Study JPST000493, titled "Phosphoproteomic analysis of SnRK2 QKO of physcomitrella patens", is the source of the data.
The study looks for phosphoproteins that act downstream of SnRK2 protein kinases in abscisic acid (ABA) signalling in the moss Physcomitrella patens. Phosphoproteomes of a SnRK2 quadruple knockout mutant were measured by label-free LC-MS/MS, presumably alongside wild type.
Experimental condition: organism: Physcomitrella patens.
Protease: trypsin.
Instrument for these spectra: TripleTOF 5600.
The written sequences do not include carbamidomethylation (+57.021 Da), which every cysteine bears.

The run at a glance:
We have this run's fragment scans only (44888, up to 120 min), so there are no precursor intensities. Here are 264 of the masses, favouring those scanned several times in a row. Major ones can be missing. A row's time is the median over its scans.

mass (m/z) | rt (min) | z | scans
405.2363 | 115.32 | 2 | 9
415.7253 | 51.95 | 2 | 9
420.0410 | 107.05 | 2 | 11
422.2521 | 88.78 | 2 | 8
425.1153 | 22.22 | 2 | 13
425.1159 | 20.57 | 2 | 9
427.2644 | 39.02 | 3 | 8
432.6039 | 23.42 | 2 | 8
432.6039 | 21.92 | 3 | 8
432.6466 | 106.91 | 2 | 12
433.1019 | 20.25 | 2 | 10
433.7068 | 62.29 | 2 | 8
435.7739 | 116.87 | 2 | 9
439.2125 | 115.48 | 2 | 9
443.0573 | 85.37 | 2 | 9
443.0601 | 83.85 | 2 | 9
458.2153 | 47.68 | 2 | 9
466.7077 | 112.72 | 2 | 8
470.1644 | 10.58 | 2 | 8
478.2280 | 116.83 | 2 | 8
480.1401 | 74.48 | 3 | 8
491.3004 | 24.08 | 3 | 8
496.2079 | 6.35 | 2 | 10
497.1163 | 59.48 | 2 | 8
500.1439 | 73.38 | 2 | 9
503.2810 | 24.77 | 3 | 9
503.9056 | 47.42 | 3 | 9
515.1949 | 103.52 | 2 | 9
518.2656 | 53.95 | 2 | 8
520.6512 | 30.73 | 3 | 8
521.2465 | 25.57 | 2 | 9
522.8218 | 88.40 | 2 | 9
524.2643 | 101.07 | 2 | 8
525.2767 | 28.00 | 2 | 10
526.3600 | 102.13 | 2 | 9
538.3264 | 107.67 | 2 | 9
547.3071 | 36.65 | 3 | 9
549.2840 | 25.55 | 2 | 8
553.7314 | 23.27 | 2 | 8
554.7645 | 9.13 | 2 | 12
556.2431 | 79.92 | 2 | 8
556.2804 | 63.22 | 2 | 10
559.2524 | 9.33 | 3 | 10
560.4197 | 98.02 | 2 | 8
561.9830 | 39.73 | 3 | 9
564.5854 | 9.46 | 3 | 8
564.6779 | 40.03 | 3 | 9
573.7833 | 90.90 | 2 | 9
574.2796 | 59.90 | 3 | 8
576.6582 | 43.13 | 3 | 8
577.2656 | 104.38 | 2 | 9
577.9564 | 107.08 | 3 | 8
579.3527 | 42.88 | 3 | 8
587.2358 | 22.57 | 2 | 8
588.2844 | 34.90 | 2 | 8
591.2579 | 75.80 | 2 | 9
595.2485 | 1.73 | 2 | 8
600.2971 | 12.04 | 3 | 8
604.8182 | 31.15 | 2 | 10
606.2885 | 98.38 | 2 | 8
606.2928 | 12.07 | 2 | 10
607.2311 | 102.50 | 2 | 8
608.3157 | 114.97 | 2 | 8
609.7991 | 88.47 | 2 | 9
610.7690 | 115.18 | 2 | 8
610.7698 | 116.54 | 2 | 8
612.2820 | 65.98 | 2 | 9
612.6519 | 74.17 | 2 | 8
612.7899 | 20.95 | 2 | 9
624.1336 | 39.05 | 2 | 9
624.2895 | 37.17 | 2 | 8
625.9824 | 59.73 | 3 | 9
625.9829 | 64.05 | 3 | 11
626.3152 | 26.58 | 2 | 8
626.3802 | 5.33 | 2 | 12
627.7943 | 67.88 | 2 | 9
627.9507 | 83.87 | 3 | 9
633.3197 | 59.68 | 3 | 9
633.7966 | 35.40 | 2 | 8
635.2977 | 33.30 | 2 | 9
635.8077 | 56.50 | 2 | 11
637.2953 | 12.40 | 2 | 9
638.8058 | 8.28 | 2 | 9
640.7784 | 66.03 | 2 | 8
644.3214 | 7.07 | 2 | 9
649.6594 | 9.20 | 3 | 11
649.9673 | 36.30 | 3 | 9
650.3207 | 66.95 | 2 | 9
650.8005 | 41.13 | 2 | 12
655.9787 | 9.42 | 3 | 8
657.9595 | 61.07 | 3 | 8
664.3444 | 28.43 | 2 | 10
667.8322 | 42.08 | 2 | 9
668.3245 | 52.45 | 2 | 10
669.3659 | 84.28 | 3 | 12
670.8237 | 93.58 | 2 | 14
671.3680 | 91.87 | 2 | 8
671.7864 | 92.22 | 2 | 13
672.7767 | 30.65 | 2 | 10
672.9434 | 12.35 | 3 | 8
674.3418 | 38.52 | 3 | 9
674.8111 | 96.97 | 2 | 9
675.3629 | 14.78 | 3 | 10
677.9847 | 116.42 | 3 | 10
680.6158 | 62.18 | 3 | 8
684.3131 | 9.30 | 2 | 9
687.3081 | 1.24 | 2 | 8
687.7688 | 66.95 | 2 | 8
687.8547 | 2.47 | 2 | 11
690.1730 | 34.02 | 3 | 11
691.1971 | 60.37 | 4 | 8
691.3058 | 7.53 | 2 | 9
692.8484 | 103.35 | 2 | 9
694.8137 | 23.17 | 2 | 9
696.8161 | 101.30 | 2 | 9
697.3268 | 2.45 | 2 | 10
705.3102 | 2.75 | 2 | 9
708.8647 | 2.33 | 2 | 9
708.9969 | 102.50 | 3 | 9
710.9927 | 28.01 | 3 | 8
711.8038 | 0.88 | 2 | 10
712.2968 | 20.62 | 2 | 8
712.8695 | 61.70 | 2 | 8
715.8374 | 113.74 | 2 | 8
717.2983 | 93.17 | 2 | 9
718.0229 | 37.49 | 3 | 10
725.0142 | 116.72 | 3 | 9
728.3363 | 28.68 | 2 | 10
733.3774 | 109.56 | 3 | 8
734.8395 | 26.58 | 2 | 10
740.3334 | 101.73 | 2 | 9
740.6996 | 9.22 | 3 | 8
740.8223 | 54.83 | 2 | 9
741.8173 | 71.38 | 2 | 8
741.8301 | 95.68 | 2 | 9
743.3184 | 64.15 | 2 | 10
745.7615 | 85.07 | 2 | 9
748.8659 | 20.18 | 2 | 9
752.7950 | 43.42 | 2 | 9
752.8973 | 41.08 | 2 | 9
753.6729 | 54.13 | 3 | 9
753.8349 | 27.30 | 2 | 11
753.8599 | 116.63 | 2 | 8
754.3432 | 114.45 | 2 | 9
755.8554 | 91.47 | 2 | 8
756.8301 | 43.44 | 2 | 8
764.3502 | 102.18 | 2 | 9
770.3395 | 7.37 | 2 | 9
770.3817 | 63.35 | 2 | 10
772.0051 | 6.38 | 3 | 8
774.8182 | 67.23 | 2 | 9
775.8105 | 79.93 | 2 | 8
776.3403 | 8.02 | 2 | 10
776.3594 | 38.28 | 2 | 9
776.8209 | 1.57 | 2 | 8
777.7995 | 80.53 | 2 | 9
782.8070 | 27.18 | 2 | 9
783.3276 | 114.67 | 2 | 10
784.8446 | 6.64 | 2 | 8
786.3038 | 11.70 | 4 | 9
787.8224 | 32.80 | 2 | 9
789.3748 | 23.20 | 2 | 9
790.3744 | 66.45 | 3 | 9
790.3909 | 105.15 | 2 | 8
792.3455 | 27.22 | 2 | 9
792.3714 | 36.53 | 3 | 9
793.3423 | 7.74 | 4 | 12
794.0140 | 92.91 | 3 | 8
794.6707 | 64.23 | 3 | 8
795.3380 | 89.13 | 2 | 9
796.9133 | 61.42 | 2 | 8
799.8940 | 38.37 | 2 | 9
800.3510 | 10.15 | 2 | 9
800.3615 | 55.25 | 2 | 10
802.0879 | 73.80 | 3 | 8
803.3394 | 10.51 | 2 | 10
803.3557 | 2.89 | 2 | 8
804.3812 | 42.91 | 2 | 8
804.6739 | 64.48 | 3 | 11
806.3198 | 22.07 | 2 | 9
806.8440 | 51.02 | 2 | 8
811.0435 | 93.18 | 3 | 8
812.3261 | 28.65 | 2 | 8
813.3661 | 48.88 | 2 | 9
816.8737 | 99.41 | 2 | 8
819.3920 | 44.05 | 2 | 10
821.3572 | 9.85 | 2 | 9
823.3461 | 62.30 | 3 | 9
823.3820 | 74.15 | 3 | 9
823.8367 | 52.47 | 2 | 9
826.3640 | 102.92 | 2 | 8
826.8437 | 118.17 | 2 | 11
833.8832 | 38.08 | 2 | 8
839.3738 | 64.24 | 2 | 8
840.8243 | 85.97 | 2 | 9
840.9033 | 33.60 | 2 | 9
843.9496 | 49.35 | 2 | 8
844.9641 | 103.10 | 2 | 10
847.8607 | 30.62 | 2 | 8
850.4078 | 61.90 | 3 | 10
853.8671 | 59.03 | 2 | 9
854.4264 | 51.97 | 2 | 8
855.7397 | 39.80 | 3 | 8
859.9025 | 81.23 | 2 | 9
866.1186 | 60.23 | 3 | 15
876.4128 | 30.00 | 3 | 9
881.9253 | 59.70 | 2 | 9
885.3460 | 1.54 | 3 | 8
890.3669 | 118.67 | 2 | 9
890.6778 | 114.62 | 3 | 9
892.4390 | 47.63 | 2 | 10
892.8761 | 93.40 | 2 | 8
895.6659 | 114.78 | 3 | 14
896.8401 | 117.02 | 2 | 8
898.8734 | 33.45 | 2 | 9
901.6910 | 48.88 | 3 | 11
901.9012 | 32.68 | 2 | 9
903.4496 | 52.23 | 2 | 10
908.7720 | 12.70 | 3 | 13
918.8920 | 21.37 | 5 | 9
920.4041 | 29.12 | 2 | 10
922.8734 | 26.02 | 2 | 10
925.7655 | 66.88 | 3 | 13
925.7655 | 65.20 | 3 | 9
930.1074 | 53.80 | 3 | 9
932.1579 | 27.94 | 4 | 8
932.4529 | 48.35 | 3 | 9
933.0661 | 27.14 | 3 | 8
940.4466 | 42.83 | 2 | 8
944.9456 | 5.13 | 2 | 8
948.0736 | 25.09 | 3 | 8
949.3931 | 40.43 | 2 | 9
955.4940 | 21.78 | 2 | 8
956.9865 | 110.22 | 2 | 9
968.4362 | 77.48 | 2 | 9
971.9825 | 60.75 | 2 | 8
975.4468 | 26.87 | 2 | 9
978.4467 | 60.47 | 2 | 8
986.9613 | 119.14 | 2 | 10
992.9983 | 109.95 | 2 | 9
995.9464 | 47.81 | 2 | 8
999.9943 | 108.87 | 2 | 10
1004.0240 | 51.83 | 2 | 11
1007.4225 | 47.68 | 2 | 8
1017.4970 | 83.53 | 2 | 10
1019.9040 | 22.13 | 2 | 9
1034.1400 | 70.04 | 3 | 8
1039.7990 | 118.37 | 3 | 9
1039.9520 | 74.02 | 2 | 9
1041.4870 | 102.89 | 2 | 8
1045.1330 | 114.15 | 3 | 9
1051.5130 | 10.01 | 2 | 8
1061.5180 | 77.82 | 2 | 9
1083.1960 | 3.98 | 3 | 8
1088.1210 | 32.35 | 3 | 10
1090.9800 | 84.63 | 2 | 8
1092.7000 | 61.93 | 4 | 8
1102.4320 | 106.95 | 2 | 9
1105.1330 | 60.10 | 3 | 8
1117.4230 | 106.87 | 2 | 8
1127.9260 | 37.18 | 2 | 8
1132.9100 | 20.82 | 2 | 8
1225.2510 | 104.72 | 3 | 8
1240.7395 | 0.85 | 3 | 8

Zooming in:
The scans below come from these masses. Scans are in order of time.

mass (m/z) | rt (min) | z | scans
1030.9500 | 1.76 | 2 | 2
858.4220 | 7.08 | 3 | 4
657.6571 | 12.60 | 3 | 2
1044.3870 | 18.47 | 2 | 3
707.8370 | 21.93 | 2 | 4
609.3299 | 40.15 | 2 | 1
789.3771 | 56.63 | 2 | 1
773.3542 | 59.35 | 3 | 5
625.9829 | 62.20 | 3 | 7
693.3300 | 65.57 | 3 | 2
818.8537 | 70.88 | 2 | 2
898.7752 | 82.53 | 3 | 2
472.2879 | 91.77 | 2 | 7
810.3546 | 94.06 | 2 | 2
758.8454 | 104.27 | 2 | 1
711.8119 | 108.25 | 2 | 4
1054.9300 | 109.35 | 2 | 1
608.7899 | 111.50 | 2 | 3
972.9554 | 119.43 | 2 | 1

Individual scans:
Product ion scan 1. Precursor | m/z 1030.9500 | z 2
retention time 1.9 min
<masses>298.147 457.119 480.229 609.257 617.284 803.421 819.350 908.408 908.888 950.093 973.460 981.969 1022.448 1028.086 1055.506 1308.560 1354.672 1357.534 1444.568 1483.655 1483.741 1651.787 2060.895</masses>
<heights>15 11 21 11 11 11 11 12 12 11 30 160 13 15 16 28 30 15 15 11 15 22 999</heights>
Best hit: GANS(ph)PAEGELDHVSGENAVK
Estimated confidence: good
Interpreted peaks: 2060.895 precursor | 1651.787 y16 | 1055.506 y10 | 1357.534 b13 | 1444.568 b14 | 908.408 b10-98 | 609.257 b7-98 | 803.421 y8

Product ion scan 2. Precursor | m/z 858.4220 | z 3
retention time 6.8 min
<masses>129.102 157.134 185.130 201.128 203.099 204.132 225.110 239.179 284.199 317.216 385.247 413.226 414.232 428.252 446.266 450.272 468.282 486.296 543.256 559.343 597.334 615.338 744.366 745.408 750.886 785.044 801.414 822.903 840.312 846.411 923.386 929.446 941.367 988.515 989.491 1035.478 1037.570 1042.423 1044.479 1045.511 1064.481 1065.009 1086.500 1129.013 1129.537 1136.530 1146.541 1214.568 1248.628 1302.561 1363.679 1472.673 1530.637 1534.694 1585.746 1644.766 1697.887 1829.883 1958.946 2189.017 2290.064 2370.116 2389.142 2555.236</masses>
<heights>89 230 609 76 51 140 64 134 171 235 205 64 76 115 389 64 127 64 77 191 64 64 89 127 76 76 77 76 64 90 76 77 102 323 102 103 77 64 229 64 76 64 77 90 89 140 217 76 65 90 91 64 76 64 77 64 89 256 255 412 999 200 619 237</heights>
Best hit: ALVTTEEGQGSHDFIENWLEIGK
Estimated confidence: firm
Interpreted peaks: 2290.064 y20 | 2389.142 y21 | 185.130 b2 | 2189.017 y19 | 446.266 y4 | 988.515 y8 | 1829.883 y16 | 1958.946 y17 | 317.216 y3 | 157.134 a2 | 1044.479 y18^2+ | 385.247 b4 | 2370.116 b21 | 559.343 y5 | 284.199 b3 | 204.132 y2 | 1136.530 y20-18^2+ | 468.282 b5-18 | 428.252 y4-18 | 1035.478 y18-18^2+ | 1363.679 y11 | 1129.013 b20^2+ | 129.102 y1-18 | 744.366 b7 | 543.256 internal IENW | 801.414 b8 | 929.446 b9 | 1585.746 b15 | 1086.500 y19-17^2+ | 750.886 y12^2+ | 822.903 y14^2+ | 1064.481 b19^2+ | 486.296 b5 | 597.334 b6-18 | 615.338 b6 | 1472.673 b14

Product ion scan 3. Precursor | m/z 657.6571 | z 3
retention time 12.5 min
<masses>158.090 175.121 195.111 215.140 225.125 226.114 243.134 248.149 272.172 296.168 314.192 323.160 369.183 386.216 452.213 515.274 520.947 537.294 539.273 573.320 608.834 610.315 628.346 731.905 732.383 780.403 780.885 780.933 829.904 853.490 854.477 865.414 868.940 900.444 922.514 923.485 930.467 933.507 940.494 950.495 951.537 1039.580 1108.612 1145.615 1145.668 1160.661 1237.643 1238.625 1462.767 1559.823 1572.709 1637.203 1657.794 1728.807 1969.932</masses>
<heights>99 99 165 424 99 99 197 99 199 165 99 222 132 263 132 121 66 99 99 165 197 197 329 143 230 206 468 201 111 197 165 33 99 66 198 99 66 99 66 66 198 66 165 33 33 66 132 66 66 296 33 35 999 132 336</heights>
Best hit: ELAPPQESVS(ph)PKLENPR
Estimated confidence: good
Alternative assignments: ELAPPQES(ph)VSPKLENPR - speculative
Same sequence; the site is what is uncertain.
Interpreted peaks, assuming the first: 1657.794 y14 | 780.885 y13^2+ | 215.140 a2 | 628.346 y5 | 1559.823 y14-98 | 386.216 y3 | 780.403 y14-98^2+ | 272.172 y2 | 922.514 y8-98 | 243.134 b2 | 853.490 y7 | 1108.612 y10-98 | 195.111 internal PP | 369.183 y3-17 | 452.213 internal PPQE | 1237.643 y11-98 | 1728.807 y15 | 158.090 y1-17 | 175.121 y1 | 225.125 b2-18 | 1462.767 y13-98

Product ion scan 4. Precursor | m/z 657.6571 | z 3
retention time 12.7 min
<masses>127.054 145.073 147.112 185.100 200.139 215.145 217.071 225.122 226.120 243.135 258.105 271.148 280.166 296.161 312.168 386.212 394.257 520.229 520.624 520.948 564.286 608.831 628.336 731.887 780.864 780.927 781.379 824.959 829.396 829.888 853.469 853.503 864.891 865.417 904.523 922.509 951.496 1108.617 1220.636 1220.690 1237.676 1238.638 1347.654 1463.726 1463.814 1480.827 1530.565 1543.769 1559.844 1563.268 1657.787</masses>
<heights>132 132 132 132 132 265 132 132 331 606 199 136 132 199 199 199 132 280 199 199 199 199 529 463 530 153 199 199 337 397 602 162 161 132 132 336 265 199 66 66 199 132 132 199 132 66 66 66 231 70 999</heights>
The same precursor as scan 3 and at about the same time. Recurring here: that scan's b2, y3, y5, y7 and y14.
Best hit: ELAPPQESVS(ph)PKLENPR
Estimated confidence: firm
Interpreted peaks: 1657.787 y14 | 243.135 b2 | 780.864 y13^2+ | 628.336 y5 | 731.887 y13-98^2+ | 829.396 y14^2+ | 922.509 y8-98 | 951.496 b9 | 1559.844 y14-98 | 258.105 internal QE | 296.161 b3-18 | 386.212 y3 | 1108.617 y10-98 | 1237.676 y11-98 | 853.503 y7 | 185.100 y3-17^2+ | 225.122 b2-18

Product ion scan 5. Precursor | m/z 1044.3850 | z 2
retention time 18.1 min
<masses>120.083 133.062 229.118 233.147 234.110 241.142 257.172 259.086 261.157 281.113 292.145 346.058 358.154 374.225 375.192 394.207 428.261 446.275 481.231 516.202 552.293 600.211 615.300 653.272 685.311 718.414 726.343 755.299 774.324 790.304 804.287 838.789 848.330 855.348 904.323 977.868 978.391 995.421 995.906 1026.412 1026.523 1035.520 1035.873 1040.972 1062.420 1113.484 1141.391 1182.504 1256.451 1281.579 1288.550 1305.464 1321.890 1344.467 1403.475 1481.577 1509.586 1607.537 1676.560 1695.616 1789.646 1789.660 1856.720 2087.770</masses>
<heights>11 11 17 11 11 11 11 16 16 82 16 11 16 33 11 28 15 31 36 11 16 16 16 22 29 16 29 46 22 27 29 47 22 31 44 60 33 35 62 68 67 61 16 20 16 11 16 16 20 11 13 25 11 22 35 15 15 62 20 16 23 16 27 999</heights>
Best hit: VEEKEES(ph)DDDM(ox)GFSLFD
Estimated confidence: firm
Interpreted peaks: 2087.770 precursor | 281.113 y2 | 1607.537 b13 | 977.868 b16^2+ | 838.789 b14-18^2+ | 755.299 b13-98^2+ | 904.323 b15^2+ | 481.231 y4 | 1403.475 b11 | 855.348 b15-98^2+ | 804.287 b13^2+ | 726.343 b6-18 | 685.311 y6 | 1856.720 b16-98 | 1305.464 b11-98 | 1789.646 b15-18 | 1676.560 b14-18 | 229.118 b2 | 358.154 b3 | 615.300 b5 | 1062.420 y9 | 1141.391 b9 | 1035.873 precursor-17^2+ | 1509.586 b13-98 | 120.083 imm. F

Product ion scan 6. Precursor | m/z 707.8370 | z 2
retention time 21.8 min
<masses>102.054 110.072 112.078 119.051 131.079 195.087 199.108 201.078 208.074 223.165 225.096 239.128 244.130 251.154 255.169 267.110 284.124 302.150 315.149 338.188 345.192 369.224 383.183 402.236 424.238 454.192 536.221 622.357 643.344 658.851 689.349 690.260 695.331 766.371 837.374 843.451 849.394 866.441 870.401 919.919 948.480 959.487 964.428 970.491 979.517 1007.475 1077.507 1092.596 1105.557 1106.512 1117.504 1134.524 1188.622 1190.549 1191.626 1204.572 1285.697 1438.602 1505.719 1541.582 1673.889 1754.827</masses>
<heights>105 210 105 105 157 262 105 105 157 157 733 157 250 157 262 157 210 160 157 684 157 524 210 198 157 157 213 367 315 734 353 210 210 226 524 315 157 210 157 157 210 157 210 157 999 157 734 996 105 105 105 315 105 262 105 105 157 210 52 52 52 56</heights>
Best hit: SHILDEAIS(ph)PPR
Estimated confidence: firm
Interpreted peaks: 979.517 y9-98 | 1092.596 y10-98 | 658.851 precursor-98^2+ | 1077.507 y9 | 225.096 b2 | 338.188 b3 | 369.224 y3 | 622.357 y6-98 | 766.371 b7 | 536.221 y4 | 110.072 imm. H | 695.331 b6 | 866.441 y8-98 | 948.480 b9-98 | 964.428 y8 | 849.394 y7 | 102.054 imm. E

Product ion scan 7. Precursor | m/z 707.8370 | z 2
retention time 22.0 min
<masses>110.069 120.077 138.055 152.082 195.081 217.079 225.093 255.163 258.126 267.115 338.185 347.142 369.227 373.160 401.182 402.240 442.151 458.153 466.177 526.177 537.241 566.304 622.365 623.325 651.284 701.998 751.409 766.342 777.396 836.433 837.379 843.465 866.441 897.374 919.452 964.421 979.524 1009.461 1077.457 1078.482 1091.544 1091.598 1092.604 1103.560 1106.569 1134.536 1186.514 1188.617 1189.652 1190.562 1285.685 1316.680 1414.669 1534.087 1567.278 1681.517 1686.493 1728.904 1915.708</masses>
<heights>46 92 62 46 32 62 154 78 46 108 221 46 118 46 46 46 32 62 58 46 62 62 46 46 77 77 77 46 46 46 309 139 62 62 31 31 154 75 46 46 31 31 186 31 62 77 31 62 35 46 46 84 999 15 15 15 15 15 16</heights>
Same precursor as scan 6 and at about the same time. The peaks in common include that scan's b3, y3 and y8.
Best hit: SHILDEAIS(ph)PPR
Estimated confidence: firm
Interpreted peaks: 338.185 b3 | 1092.604 y10-98 | 979.524 y9-98 | 369.227 y3 | 751.409 y7-98 | 566.304 b5 | 866.441 y8-98 | 964.421 y8

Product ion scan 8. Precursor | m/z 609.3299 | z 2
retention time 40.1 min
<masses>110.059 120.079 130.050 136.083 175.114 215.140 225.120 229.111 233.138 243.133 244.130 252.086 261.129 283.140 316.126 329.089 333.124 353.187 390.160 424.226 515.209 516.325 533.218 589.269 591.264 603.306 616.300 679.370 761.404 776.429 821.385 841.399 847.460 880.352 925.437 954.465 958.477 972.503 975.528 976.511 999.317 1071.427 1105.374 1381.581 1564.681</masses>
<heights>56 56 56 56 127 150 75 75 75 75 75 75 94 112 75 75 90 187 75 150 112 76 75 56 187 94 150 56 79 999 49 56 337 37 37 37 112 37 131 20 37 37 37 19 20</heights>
Best hit: EIQAPYELVR
Estimated confidence: good
Interpreted peaks: 776.429 y6 | 847.460 y7 | 353.187 b3-18 | 215.140 a2 | 424.226 b4-18 | 975.528 y8 | 225.120 b2-18 | 243.133 b2 | 679.370 y5

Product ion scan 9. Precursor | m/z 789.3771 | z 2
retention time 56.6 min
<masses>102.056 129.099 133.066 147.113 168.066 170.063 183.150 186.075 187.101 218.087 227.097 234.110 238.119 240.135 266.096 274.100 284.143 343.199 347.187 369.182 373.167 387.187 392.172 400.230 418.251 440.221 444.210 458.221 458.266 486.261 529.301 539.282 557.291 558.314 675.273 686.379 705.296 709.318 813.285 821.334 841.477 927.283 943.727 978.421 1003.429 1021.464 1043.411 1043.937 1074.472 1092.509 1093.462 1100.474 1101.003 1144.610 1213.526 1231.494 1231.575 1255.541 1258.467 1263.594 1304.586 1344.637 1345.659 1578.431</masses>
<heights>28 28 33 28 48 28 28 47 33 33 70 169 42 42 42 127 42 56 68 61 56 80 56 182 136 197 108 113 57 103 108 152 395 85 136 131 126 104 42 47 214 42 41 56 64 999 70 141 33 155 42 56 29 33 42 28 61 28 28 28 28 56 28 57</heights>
Best hit: VSADIAPGT(ph)PEILTN
Estimated confidence: good
Interpreted peaks: 1021.464 y9 | 557.291 b6 | 234.110 y2 | 1092.509 y10 | 539.282 b6-18 | 686.379 y6 | 529.301 a6 | 486.261 b5 | 387.187 internal SADI | 347.187 y3 | 1231.575 b12 | 458.266 a5 | 373.167 b4 | 1100.474 b11-18 | 1344.637 b13 | 240.135 b3-18 | 1213.526 b12-18 | 1074.472 y10-18 | 102.056 imm. E

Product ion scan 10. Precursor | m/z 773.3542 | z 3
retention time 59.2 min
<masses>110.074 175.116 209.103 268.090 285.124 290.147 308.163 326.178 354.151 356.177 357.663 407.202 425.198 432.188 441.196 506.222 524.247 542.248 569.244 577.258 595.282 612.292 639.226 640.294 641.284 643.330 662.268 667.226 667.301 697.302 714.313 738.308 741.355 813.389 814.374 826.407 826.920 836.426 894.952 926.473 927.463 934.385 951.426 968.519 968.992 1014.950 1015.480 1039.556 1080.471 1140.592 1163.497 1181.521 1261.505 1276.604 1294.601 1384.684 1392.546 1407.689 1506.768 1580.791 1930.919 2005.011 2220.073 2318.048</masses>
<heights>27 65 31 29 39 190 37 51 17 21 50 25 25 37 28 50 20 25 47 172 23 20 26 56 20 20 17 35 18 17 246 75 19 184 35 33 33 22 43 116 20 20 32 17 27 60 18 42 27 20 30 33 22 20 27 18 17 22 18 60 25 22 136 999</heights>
Best hit: S(ph)QSFHAPVDETLIVHATDDR
Estimated confidence: fair
Alternative assignments: SQS(ph)FHAPVDETLIVHATDDR - speculative
Same sequence; the site is what is uncertain.
Interpreted peaks, assuming the first: 2318.048 precursor | 714.313 y6 | 290.147 y2 | 813.389 y7 | 577.258 y5 | 926.473 y8 | 175.116 y1 | 1580.791 y14 | 1014.950 b18^2+ | 640.294 b6-98 | 357.663 y6^2+ | 506.222 y4 | 569.244 b5-98 | 894.952 y16^2+ | 1039.556 y9 | 285.124 b3-98 | 432.188 b4-98 | 667.226 b5 | 1181.521 b11-98 | 951.426 b9-98 | 209.103 internal HA | 441.196 internal PVDE | 110.074 imm. H | 1294.601 b12-98 | 1080.471 b10-98 | 639.226 a5 | 407.202 y7^2+ | 542.248 internal PVDET | 1930.919 b18-98 | 1261.505 b11-18 | 1407.689 b13-98 | 934.385 b8 | 1140.592 y10 | 1384.684 y12 | 1506.768 b14-98 | 697.302 y6-17

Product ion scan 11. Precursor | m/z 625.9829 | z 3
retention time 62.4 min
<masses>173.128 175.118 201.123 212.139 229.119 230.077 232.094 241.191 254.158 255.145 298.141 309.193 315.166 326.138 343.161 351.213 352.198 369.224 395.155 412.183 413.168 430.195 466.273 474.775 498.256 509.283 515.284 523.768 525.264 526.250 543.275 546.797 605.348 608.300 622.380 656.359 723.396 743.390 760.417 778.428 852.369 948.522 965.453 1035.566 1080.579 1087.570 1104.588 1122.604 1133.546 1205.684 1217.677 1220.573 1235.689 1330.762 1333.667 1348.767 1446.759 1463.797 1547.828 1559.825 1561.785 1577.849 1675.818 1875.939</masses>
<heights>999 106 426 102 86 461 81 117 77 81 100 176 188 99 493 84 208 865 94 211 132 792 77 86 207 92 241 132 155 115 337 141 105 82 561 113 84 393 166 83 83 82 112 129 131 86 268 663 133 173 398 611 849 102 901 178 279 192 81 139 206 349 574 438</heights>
Best hit: SLNDIISSGLSS(ph)PRPPR
Estimated confidence: tentative
Alternative assignments: SINDIISSGLSS(ph)PRPPR - tentative
Mass alone cannot separate the I and L versions.
Interpreted peaks, assuming the first: 173.128 a2 | 1333.667 y12 | 369.224 y3 | 1235.689 y12-98 | 430.195 b4 | 1122.604 y11-98 | 1220.573 y11 | 1675.818 y15 | 622.380 y5 | 343.161 internal LND | 230.077 internal ND | 1875.939 precursor | 201.123 b2 | 743.390 b7 | 1577.849 y15-98 | 543.275 b5 | 1446.759 y13 | 515.284 a5 | 412.183 b4-18 | 352.198 y3-17 | 1561.785 y14 | 1463.797 y14-98 | 315.166 b3 | 1348.767 y13-98 | 525.264 b5-18 | 1133.546 y10 | 523.768 y9^2+ | 413.168 b4-17 | 1035.566 y10-98 | 526.250 b5-17 | 656.359 b6 | 175.118 y1 | 605.348 y5-17 | 298.141 b3-17 | 229.119 internal DI | 474.775 y9-98^2+ | 1087.570 b11 | 351.213 y3-18 | 778.428 y7-98 | 948.522 y9-98 | 255.145 y2-17 | 232.094 internal SSG

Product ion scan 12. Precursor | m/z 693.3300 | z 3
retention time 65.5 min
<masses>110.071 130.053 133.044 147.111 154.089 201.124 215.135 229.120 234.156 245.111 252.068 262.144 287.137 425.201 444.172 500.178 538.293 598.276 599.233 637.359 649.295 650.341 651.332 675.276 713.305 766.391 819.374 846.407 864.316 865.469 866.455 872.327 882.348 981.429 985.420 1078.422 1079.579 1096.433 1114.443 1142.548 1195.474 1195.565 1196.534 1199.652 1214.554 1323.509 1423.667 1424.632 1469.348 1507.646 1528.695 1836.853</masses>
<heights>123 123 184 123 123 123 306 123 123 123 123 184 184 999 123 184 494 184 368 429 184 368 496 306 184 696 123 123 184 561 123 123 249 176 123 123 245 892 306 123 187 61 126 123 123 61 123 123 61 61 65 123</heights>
Best hit: EICSDHGTVDVVEVIYDK
Estimated confidence: firm
Interpreted peaks: 425.201 y3 | 1096.433 b10-18 | 766.391 y6 | 865.469 y7 | 538.293 y4 | 637.359 y5 | 215.135 a2 | 1114.443 b10 | 882.348 b8-18 | 1079.579 y9 | 133.044 imm. C(cam) | 262.144 y2 | 110.071 imm. H | 147.111 y1 | 201.124 internal TV | 229.120 internal VE | 245.111 y2-17

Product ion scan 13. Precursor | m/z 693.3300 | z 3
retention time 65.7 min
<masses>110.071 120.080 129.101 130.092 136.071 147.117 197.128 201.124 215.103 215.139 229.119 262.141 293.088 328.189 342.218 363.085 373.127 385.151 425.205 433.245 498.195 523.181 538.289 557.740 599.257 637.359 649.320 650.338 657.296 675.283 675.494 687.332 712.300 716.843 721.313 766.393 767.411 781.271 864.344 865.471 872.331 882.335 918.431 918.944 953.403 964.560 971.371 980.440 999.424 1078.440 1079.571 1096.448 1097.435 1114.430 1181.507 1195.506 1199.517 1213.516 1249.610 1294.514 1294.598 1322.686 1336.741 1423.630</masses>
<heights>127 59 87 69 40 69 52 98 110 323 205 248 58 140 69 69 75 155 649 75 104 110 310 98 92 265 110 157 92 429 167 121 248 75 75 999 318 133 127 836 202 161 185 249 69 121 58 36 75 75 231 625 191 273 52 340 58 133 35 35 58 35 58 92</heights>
Same precursor as scan 12 and at about the same time. Recurring here: that scan's y2, y3, y4, y5, y6, y7 and y9.
Best hit: EICSDHGTVDVVEVIYDK
Estimated confidence: firm
Interpreted peaks: 766.393 y6 | 865.471 y7 | 425.205 y3 | 1096.448 b10-18 | 1195.506 b11-18 | 215.139 a2 | 538.289 y4 | 637.359 y5 | 262.141 y2 | 1079.571 y9 | 229.119 internal VE | 918.431 y16^2+ | 882.335 b8-18 | 385.151 b3-18 | 328.189 internal VVE | 1213.516 b11 | 110.071 imm. H | 687.332 precursor-18^3+ | 215.103 internal VD | 201.124 internal TV | 1423.630 b13-18 | 129.101 y1-18 | 721.313 b13^2+ | 999.424 b9

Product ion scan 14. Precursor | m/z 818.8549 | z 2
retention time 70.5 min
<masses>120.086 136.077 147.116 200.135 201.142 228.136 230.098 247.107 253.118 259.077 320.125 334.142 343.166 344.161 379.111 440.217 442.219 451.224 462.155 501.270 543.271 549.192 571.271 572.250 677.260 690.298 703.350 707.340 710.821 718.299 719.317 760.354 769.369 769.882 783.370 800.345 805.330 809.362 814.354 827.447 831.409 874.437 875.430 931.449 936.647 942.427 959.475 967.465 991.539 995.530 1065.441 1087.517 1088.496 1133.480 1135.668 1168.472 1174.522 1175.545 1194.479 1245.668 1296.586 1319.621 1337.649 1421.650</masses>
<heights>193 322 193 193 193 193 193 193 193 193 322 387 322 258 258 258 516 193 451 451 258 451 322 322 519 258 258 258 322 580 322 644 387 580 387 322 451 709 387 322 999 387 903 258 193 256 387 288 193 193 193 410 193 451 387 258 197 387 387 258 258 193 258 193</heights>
Best hit: NLDVEM(ox)IQQSYT(ph)V isolated at M+1
Estimated confidence: speculative
Alternative assignments: NLDVEM(ox)IQQS(ph)YTV isolated at M+1 - speculative; NLDVEM(ox)IQQSY(ph)TV isolated at M+1 - speculative
Same sequence; the site is what is uncertain.
Interpreted peaks, assuming the first: 809.362 precursor-18^2+ | 718.299 b6 | 677.260 y5 | 462.155 y3 | 549.192 y4 | 1087.517 b9 | 769.369 precursor-98^2+ | 814.354 b7-17 | 1194.479 y9 | 136.077 imm. Y | 343.166 b3 | 571.271 b5 | 967.465 y8-98 | 344.161 internal QQS | 707.340 y6-98 | 942.427 b8-17 | 1174.522 b10 | 200.135 a2 | 228.136 b2 | 451.224 y4-98 | 1065.441 y8

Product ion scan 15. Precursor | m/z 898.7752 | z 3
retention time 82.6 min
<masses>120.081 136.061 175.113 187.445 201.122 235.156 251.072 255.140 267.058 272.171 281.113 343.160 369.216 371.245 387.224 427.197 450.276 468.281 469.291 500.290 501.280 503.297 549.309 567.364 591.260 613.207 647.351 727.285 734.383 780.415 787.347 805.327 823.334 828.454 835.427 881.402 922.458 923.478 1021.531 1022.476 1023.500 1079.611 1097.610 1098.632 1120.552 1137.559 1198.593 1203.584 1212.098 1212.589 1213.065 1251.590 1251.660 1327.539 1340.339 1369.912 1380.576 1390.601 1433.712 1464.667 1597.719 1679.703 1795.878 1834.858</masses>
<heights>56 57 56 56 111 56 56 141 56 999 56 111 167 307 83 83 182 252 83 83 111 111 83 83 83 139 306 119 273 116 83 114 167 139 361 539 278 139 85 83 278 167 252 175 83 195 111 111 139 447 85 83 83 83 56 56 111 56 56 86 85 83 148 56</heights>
Best hit: TVVSVVNEVAVDGSSNNTSTSFEVPR
Estimated confidence: firm
Interpreted peaks: 272.171 y2 | 835.427 y7 | 371.245 y3 | 647.351 y5 | 922.458 y8 | 1023.500 y9 | 734.383 y6 | 468.281 b5-18 | 1097.610 b11 | 1137.559 y10 | 369.216 b4-18 | 1079.611 b11-18 | 828.454 b8 | 201.122 b2 | 343.160 internal VNE | 1464.667 y14-18 | 1597.719 y15 | 387.224 b4 | 500.290 y4 | 1251.590 y11 | 1251.660 b13-18 | 120.081 imm. F

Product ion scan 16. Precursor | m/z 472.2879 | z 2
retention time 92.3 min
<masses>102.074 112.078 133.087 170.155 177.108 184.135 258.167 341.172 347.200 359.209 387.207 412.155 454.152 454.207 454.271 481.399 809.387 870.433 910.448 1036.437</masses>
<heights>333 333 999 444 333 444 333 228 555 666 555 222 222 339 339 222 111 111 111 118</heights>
Best hit: unknown

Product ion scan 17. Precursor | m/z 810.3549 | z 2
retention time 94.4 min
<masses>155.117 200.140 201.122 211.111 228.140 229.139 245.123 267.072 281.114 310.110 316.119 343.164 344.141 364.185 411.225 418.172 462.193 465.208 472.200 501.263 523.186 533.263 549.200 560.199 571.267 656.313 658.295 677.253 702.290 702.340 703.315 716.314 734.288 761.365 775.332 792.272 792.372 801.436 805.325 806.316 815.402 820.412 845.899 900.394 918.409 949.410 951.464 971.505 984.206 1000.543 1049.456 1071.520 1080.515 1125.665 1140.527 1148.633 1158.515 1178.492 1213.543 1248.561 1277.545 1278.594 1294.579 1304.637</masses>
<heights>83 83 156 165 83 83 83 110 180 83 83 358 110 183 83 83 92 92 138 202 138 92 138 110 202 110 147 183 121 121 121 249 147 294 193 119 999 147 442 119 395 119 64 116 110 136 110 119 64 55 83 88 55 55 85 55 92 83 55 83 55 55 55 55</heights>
Best hit: NLDVEMIQQSYT(ph)V
Estimated confidence: fair
Alternative assignments: NLDVEMIQQS(ph)YTV - speculative; NLDVEMIQQSY(ph)TV - speculative
Same sequence; the site is what is uncertain.
Interpreted peaks, assuming the first: 805.325 y6 | 815.402 b7 | 343.164 b3 | 761.365 precursor-98^2+ | 571.267 b5 | 364.185 y3-98 | 677.253 y5 | 211.111 b2-17 | 201.122 y2-98 | 549.200 y4 | 820.412 y7-98 | 900.394 y7-18 | 918.409 y7 | 951.464 y8-98 | 1071.520 b9 | 1140.527 b10-18 | 200.140 a2 | 228.140 b2 | 1049.456 y8 | 1178.492 y9 | 1080.515 y9-98 | 1277.545 y10 | 1294.579 y11-98

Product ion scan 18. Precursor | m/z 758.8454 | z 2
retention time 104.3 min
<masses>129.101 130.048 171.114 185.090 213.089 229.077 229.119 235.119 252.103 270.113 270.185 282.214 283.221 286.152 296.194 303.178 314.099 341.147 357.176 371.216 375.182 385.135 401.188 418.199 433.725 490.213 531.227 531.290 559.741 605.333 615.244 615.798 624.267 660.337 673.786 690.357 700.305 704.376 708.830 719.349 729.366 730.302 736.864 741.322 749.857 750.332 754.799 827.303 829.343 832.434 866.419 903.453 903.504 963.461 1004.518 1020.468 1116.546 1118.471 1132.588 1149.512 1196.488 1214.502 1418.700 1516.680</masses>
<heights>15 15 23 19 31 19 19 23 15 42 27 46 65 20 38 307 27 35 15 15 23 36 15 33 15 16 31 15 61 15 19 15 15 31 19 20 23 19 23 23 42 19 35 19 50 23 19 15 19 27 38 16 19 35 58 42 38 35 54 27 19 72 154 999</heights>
Best hit: GLVEGPHS(ph)EIDQR
Estimated confidence: firm
Interpreted peaks: 1516.680 precursor | 303.178 y2 | 1214.502 b11 | 559.741 y9^2+ | 729.366 y6-98 | 1020.468 y9-98 | 866.419 y7-98 | 1116.546 b11-98 | 963.461 y8-98 | 1118.471 y9 | 418.199 y3 | 531.227 y8^2+ | 660.337 y5 | 1149.512 y10-98 | 270.185 b3 | 171.114 b2 | 750.332 precursor-17^2+ | 690.357 b7 | 286.152 y2-17 | 615.244 y10-18^2+ | 673.786 y11^2+ | 1196.488 b11-18 | 357.176 internal IDQ | 531.290 y4 | 624.267 y10^2+

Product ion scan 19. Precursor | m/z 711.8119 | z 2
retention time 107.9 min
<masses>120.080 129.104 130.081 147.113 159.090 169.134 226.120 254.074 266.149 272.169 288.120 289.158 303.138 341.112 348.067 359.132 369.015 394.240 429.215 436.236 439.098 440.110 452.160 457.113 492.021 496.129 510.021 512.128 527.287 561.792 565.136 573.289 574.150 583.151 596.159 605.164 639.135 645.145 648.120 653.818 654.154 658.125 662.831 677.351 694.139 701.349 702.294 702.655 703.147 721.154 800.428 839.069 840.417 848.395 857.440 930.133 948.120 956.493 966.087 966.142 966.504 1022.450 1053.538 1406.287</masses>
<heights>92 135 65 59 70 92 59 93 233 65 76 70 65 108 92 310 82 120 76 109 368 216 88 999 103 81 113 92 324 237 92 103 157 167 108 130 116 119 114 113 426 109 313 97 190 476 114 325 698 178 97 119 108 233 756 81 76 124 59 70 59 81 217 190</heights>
Best hit: DSS(ph)PVGVGAHFNR
Estimated confidence: good
Alternative assignments: DS(ph)SPVGVGAHFNR - speculative
Same sequence; the site is what is uncertain.
Interpreted peaks, assuming the first: 857.440 y8 | 701.349 y6 | 527.287 y10^2+ | 662.831 precursor-98^2+ | 561.792 y11-98^2+ | 1053.538 y10 | 956.493 y9 | 436.236 y3 | 840.417 y8-17 | 573.289 y4 | 800.428 y7 | 120.080 imm. F | 429.215 y8^2+ | 289.158 y2

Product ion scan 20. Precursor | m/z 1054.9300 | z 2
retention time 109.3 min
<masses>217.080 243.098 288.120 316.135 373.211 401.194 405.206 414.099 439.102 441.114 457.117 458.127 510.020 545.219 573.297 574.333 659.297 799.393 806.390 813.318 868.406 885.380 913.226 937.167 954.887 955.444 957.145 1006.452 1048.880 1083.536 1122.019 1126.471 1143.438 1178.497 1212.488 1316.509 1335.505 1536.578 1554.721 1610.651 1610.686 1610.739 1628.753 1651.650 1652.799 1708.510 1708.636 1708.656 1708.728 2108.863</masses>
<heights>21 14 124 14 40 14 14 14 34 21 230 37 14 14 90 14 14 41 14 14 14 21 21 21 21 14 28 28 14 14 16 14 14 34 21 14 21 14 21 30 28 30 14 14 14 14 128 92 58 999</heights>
Best hit: SEAIPEEEEES(ph)PEPAETR
Estimated confidence: good
Interpreted peaks: 288.120 b3 | 1708.656 y14 | 573.297 y5 | 799.393 y7 | 1610.686 y14-98 | 217.080 b2 | 885.380 b8 | 1212.488 b11-98 | 1335.505 y11-18 | 405.206 y3 | 868.406 y8-98 | 1536.578 b13

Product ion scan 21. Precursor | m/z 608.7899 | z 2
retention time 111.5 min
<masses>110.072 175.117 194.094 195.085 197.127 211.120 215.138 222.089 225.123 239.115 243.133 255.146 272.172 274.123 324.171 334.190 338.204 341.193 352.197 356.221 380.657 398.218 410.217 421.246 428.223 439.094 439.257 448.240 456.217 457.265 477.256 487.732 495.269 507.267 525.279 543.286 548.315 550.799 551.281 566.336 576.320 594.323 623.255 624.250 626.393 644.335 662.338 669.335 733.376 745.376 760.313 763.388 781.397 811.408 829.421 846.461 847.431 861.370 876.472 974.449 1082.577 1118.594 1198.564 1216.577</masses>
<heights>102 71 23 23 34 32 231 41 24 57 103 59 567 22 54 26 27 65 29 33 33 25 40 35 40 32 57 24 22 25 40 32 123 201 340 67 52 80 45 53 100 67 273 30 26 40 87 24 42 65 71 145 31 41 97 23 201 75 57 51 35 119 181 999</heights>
Best hit: EIITHPSS(ph)PR
Estimated confidence: firm
Interpreted peaks: 1216.577 precursor | 272.172 y2 | 525.279 y5-98 | 623.255 y5 | 215.138 a2 | 847.431 b8-98 | 763.388 y7-98 | 243.133 b2 | 110.072 imm. H | 576.320 b5-18 | 662.338 y6-98 | 861.370 y7 | 175.117 y1 | 760.313 y6 | 594.323 b5 | 341.193 y3-98 | 255.146 y2-17 | 876.472 y8-98 | 239.115 internal TH | 439.257 b4-18 | 974.449 y8 | 428.223 y4-98 | 356.221 b3 | 380.657 y6^2+ | 211.120 internal TH-28 | 487.732 y8^2+ | 352.197 internal ITH | 338.204 b3-18 | 334.190 internal ITH-18 | 457.265 b4 | 225.123 b2-18

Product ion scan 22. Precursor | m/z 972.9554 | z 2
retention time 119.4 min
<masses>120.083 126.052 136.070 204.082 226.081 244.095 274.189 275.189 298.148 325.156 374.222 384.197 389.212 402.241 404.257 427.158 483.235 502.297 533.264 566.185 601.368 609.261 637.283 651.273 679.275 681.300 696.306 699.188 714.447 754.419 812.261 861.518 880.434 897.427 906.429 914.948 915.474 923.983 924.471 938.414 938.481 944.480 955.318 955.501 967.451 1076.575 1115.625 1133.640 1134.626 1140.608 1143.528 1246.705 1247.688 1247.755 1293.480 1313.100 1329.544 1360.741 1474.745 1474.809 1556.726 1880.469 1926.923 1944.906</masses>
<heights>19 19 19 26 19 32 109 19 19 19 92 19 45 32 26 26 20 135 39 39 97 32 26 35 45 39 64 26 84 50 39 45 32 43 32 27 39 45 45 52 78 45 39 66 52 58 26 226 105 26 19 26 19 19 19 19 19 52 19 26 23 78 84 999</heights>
Best hit: S(ph)SSENNLGTNFLVLDVR
Estimated confidence: tentative
Alternative assignments: SSS(ph)ENNLGTNFLVLDVR - speculative; SS(ph)SENNLGTNFLVLDVR - speculative
Same sequence; the site is what is uncertain.
Interpreted peaks, assuming the first: 1944.906 precursor | 1133.640 y10 | 502.297 y4 | 274.189 y2 | 601.368 y5 | 714.447 y6 | 1360.741 y12 | 861.518 y7 | 389.212 y3 | 923.983 precursor-98^2+ | 244.095 b3-98 | 1246.705 y11 | 699.188 b6 | 1115.625 y10-18 | 1474.809 y13 | 1556.726 b14 | 120.083 imm. F

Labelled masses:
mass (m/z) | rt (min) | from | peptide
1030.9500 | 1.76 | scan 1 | GANS(ph)PAEGELDHVSGENAVK
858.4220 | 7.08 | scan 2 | ALVTTEEGQGSHDFIENWLEIGK
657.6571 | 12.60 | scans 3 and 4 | ELAPPQESVS(ph)PKLENPR
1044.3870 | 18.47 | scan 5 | VEEKEES(ph)DDDM(ox)GFSLFD
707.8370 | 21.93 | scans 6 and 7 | SHILDEAIS(ph)PPR
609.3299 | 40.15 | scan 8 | EIQAPYELVR
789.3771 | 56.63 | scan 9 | VSADIAPGT(ph)PEILTN
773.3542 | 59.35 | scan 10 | S(ph)QSFHAPVDETLIVHATDDR (site uncertain)
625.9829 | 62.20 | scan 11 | SLNDIISSGLSS(ph)PRPPR (I or L uncertain)
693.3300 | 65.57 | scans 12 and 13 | EICSDHGTVDVVEVIYDK
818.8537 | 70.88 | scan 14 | NLDVEM(ox)IQQSYT(ph)V isolated at M+1 (only a guess)
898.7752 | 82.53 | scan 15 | TVVSVVNEVAVDGSSNNTSTSFEVPR
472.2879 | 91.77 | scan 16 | unassigned
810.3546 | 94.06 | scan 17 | NLDVEMIQQSYT(ph)V (site uncertain)
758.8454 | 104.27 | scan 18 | GLVEGPHS(ph)EIDQR
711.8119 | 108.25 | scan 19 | DSS(ph)PVGVGAHFNR (site uncertain)
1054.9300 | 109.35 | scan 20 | SEAIPEEEEES(ph)PEPAETR
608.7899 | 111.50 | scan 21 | EIITHPSS(ph)PR
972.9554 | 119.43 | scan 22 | S(ph)SSENNLGTNFLVLDVR (site uncertain)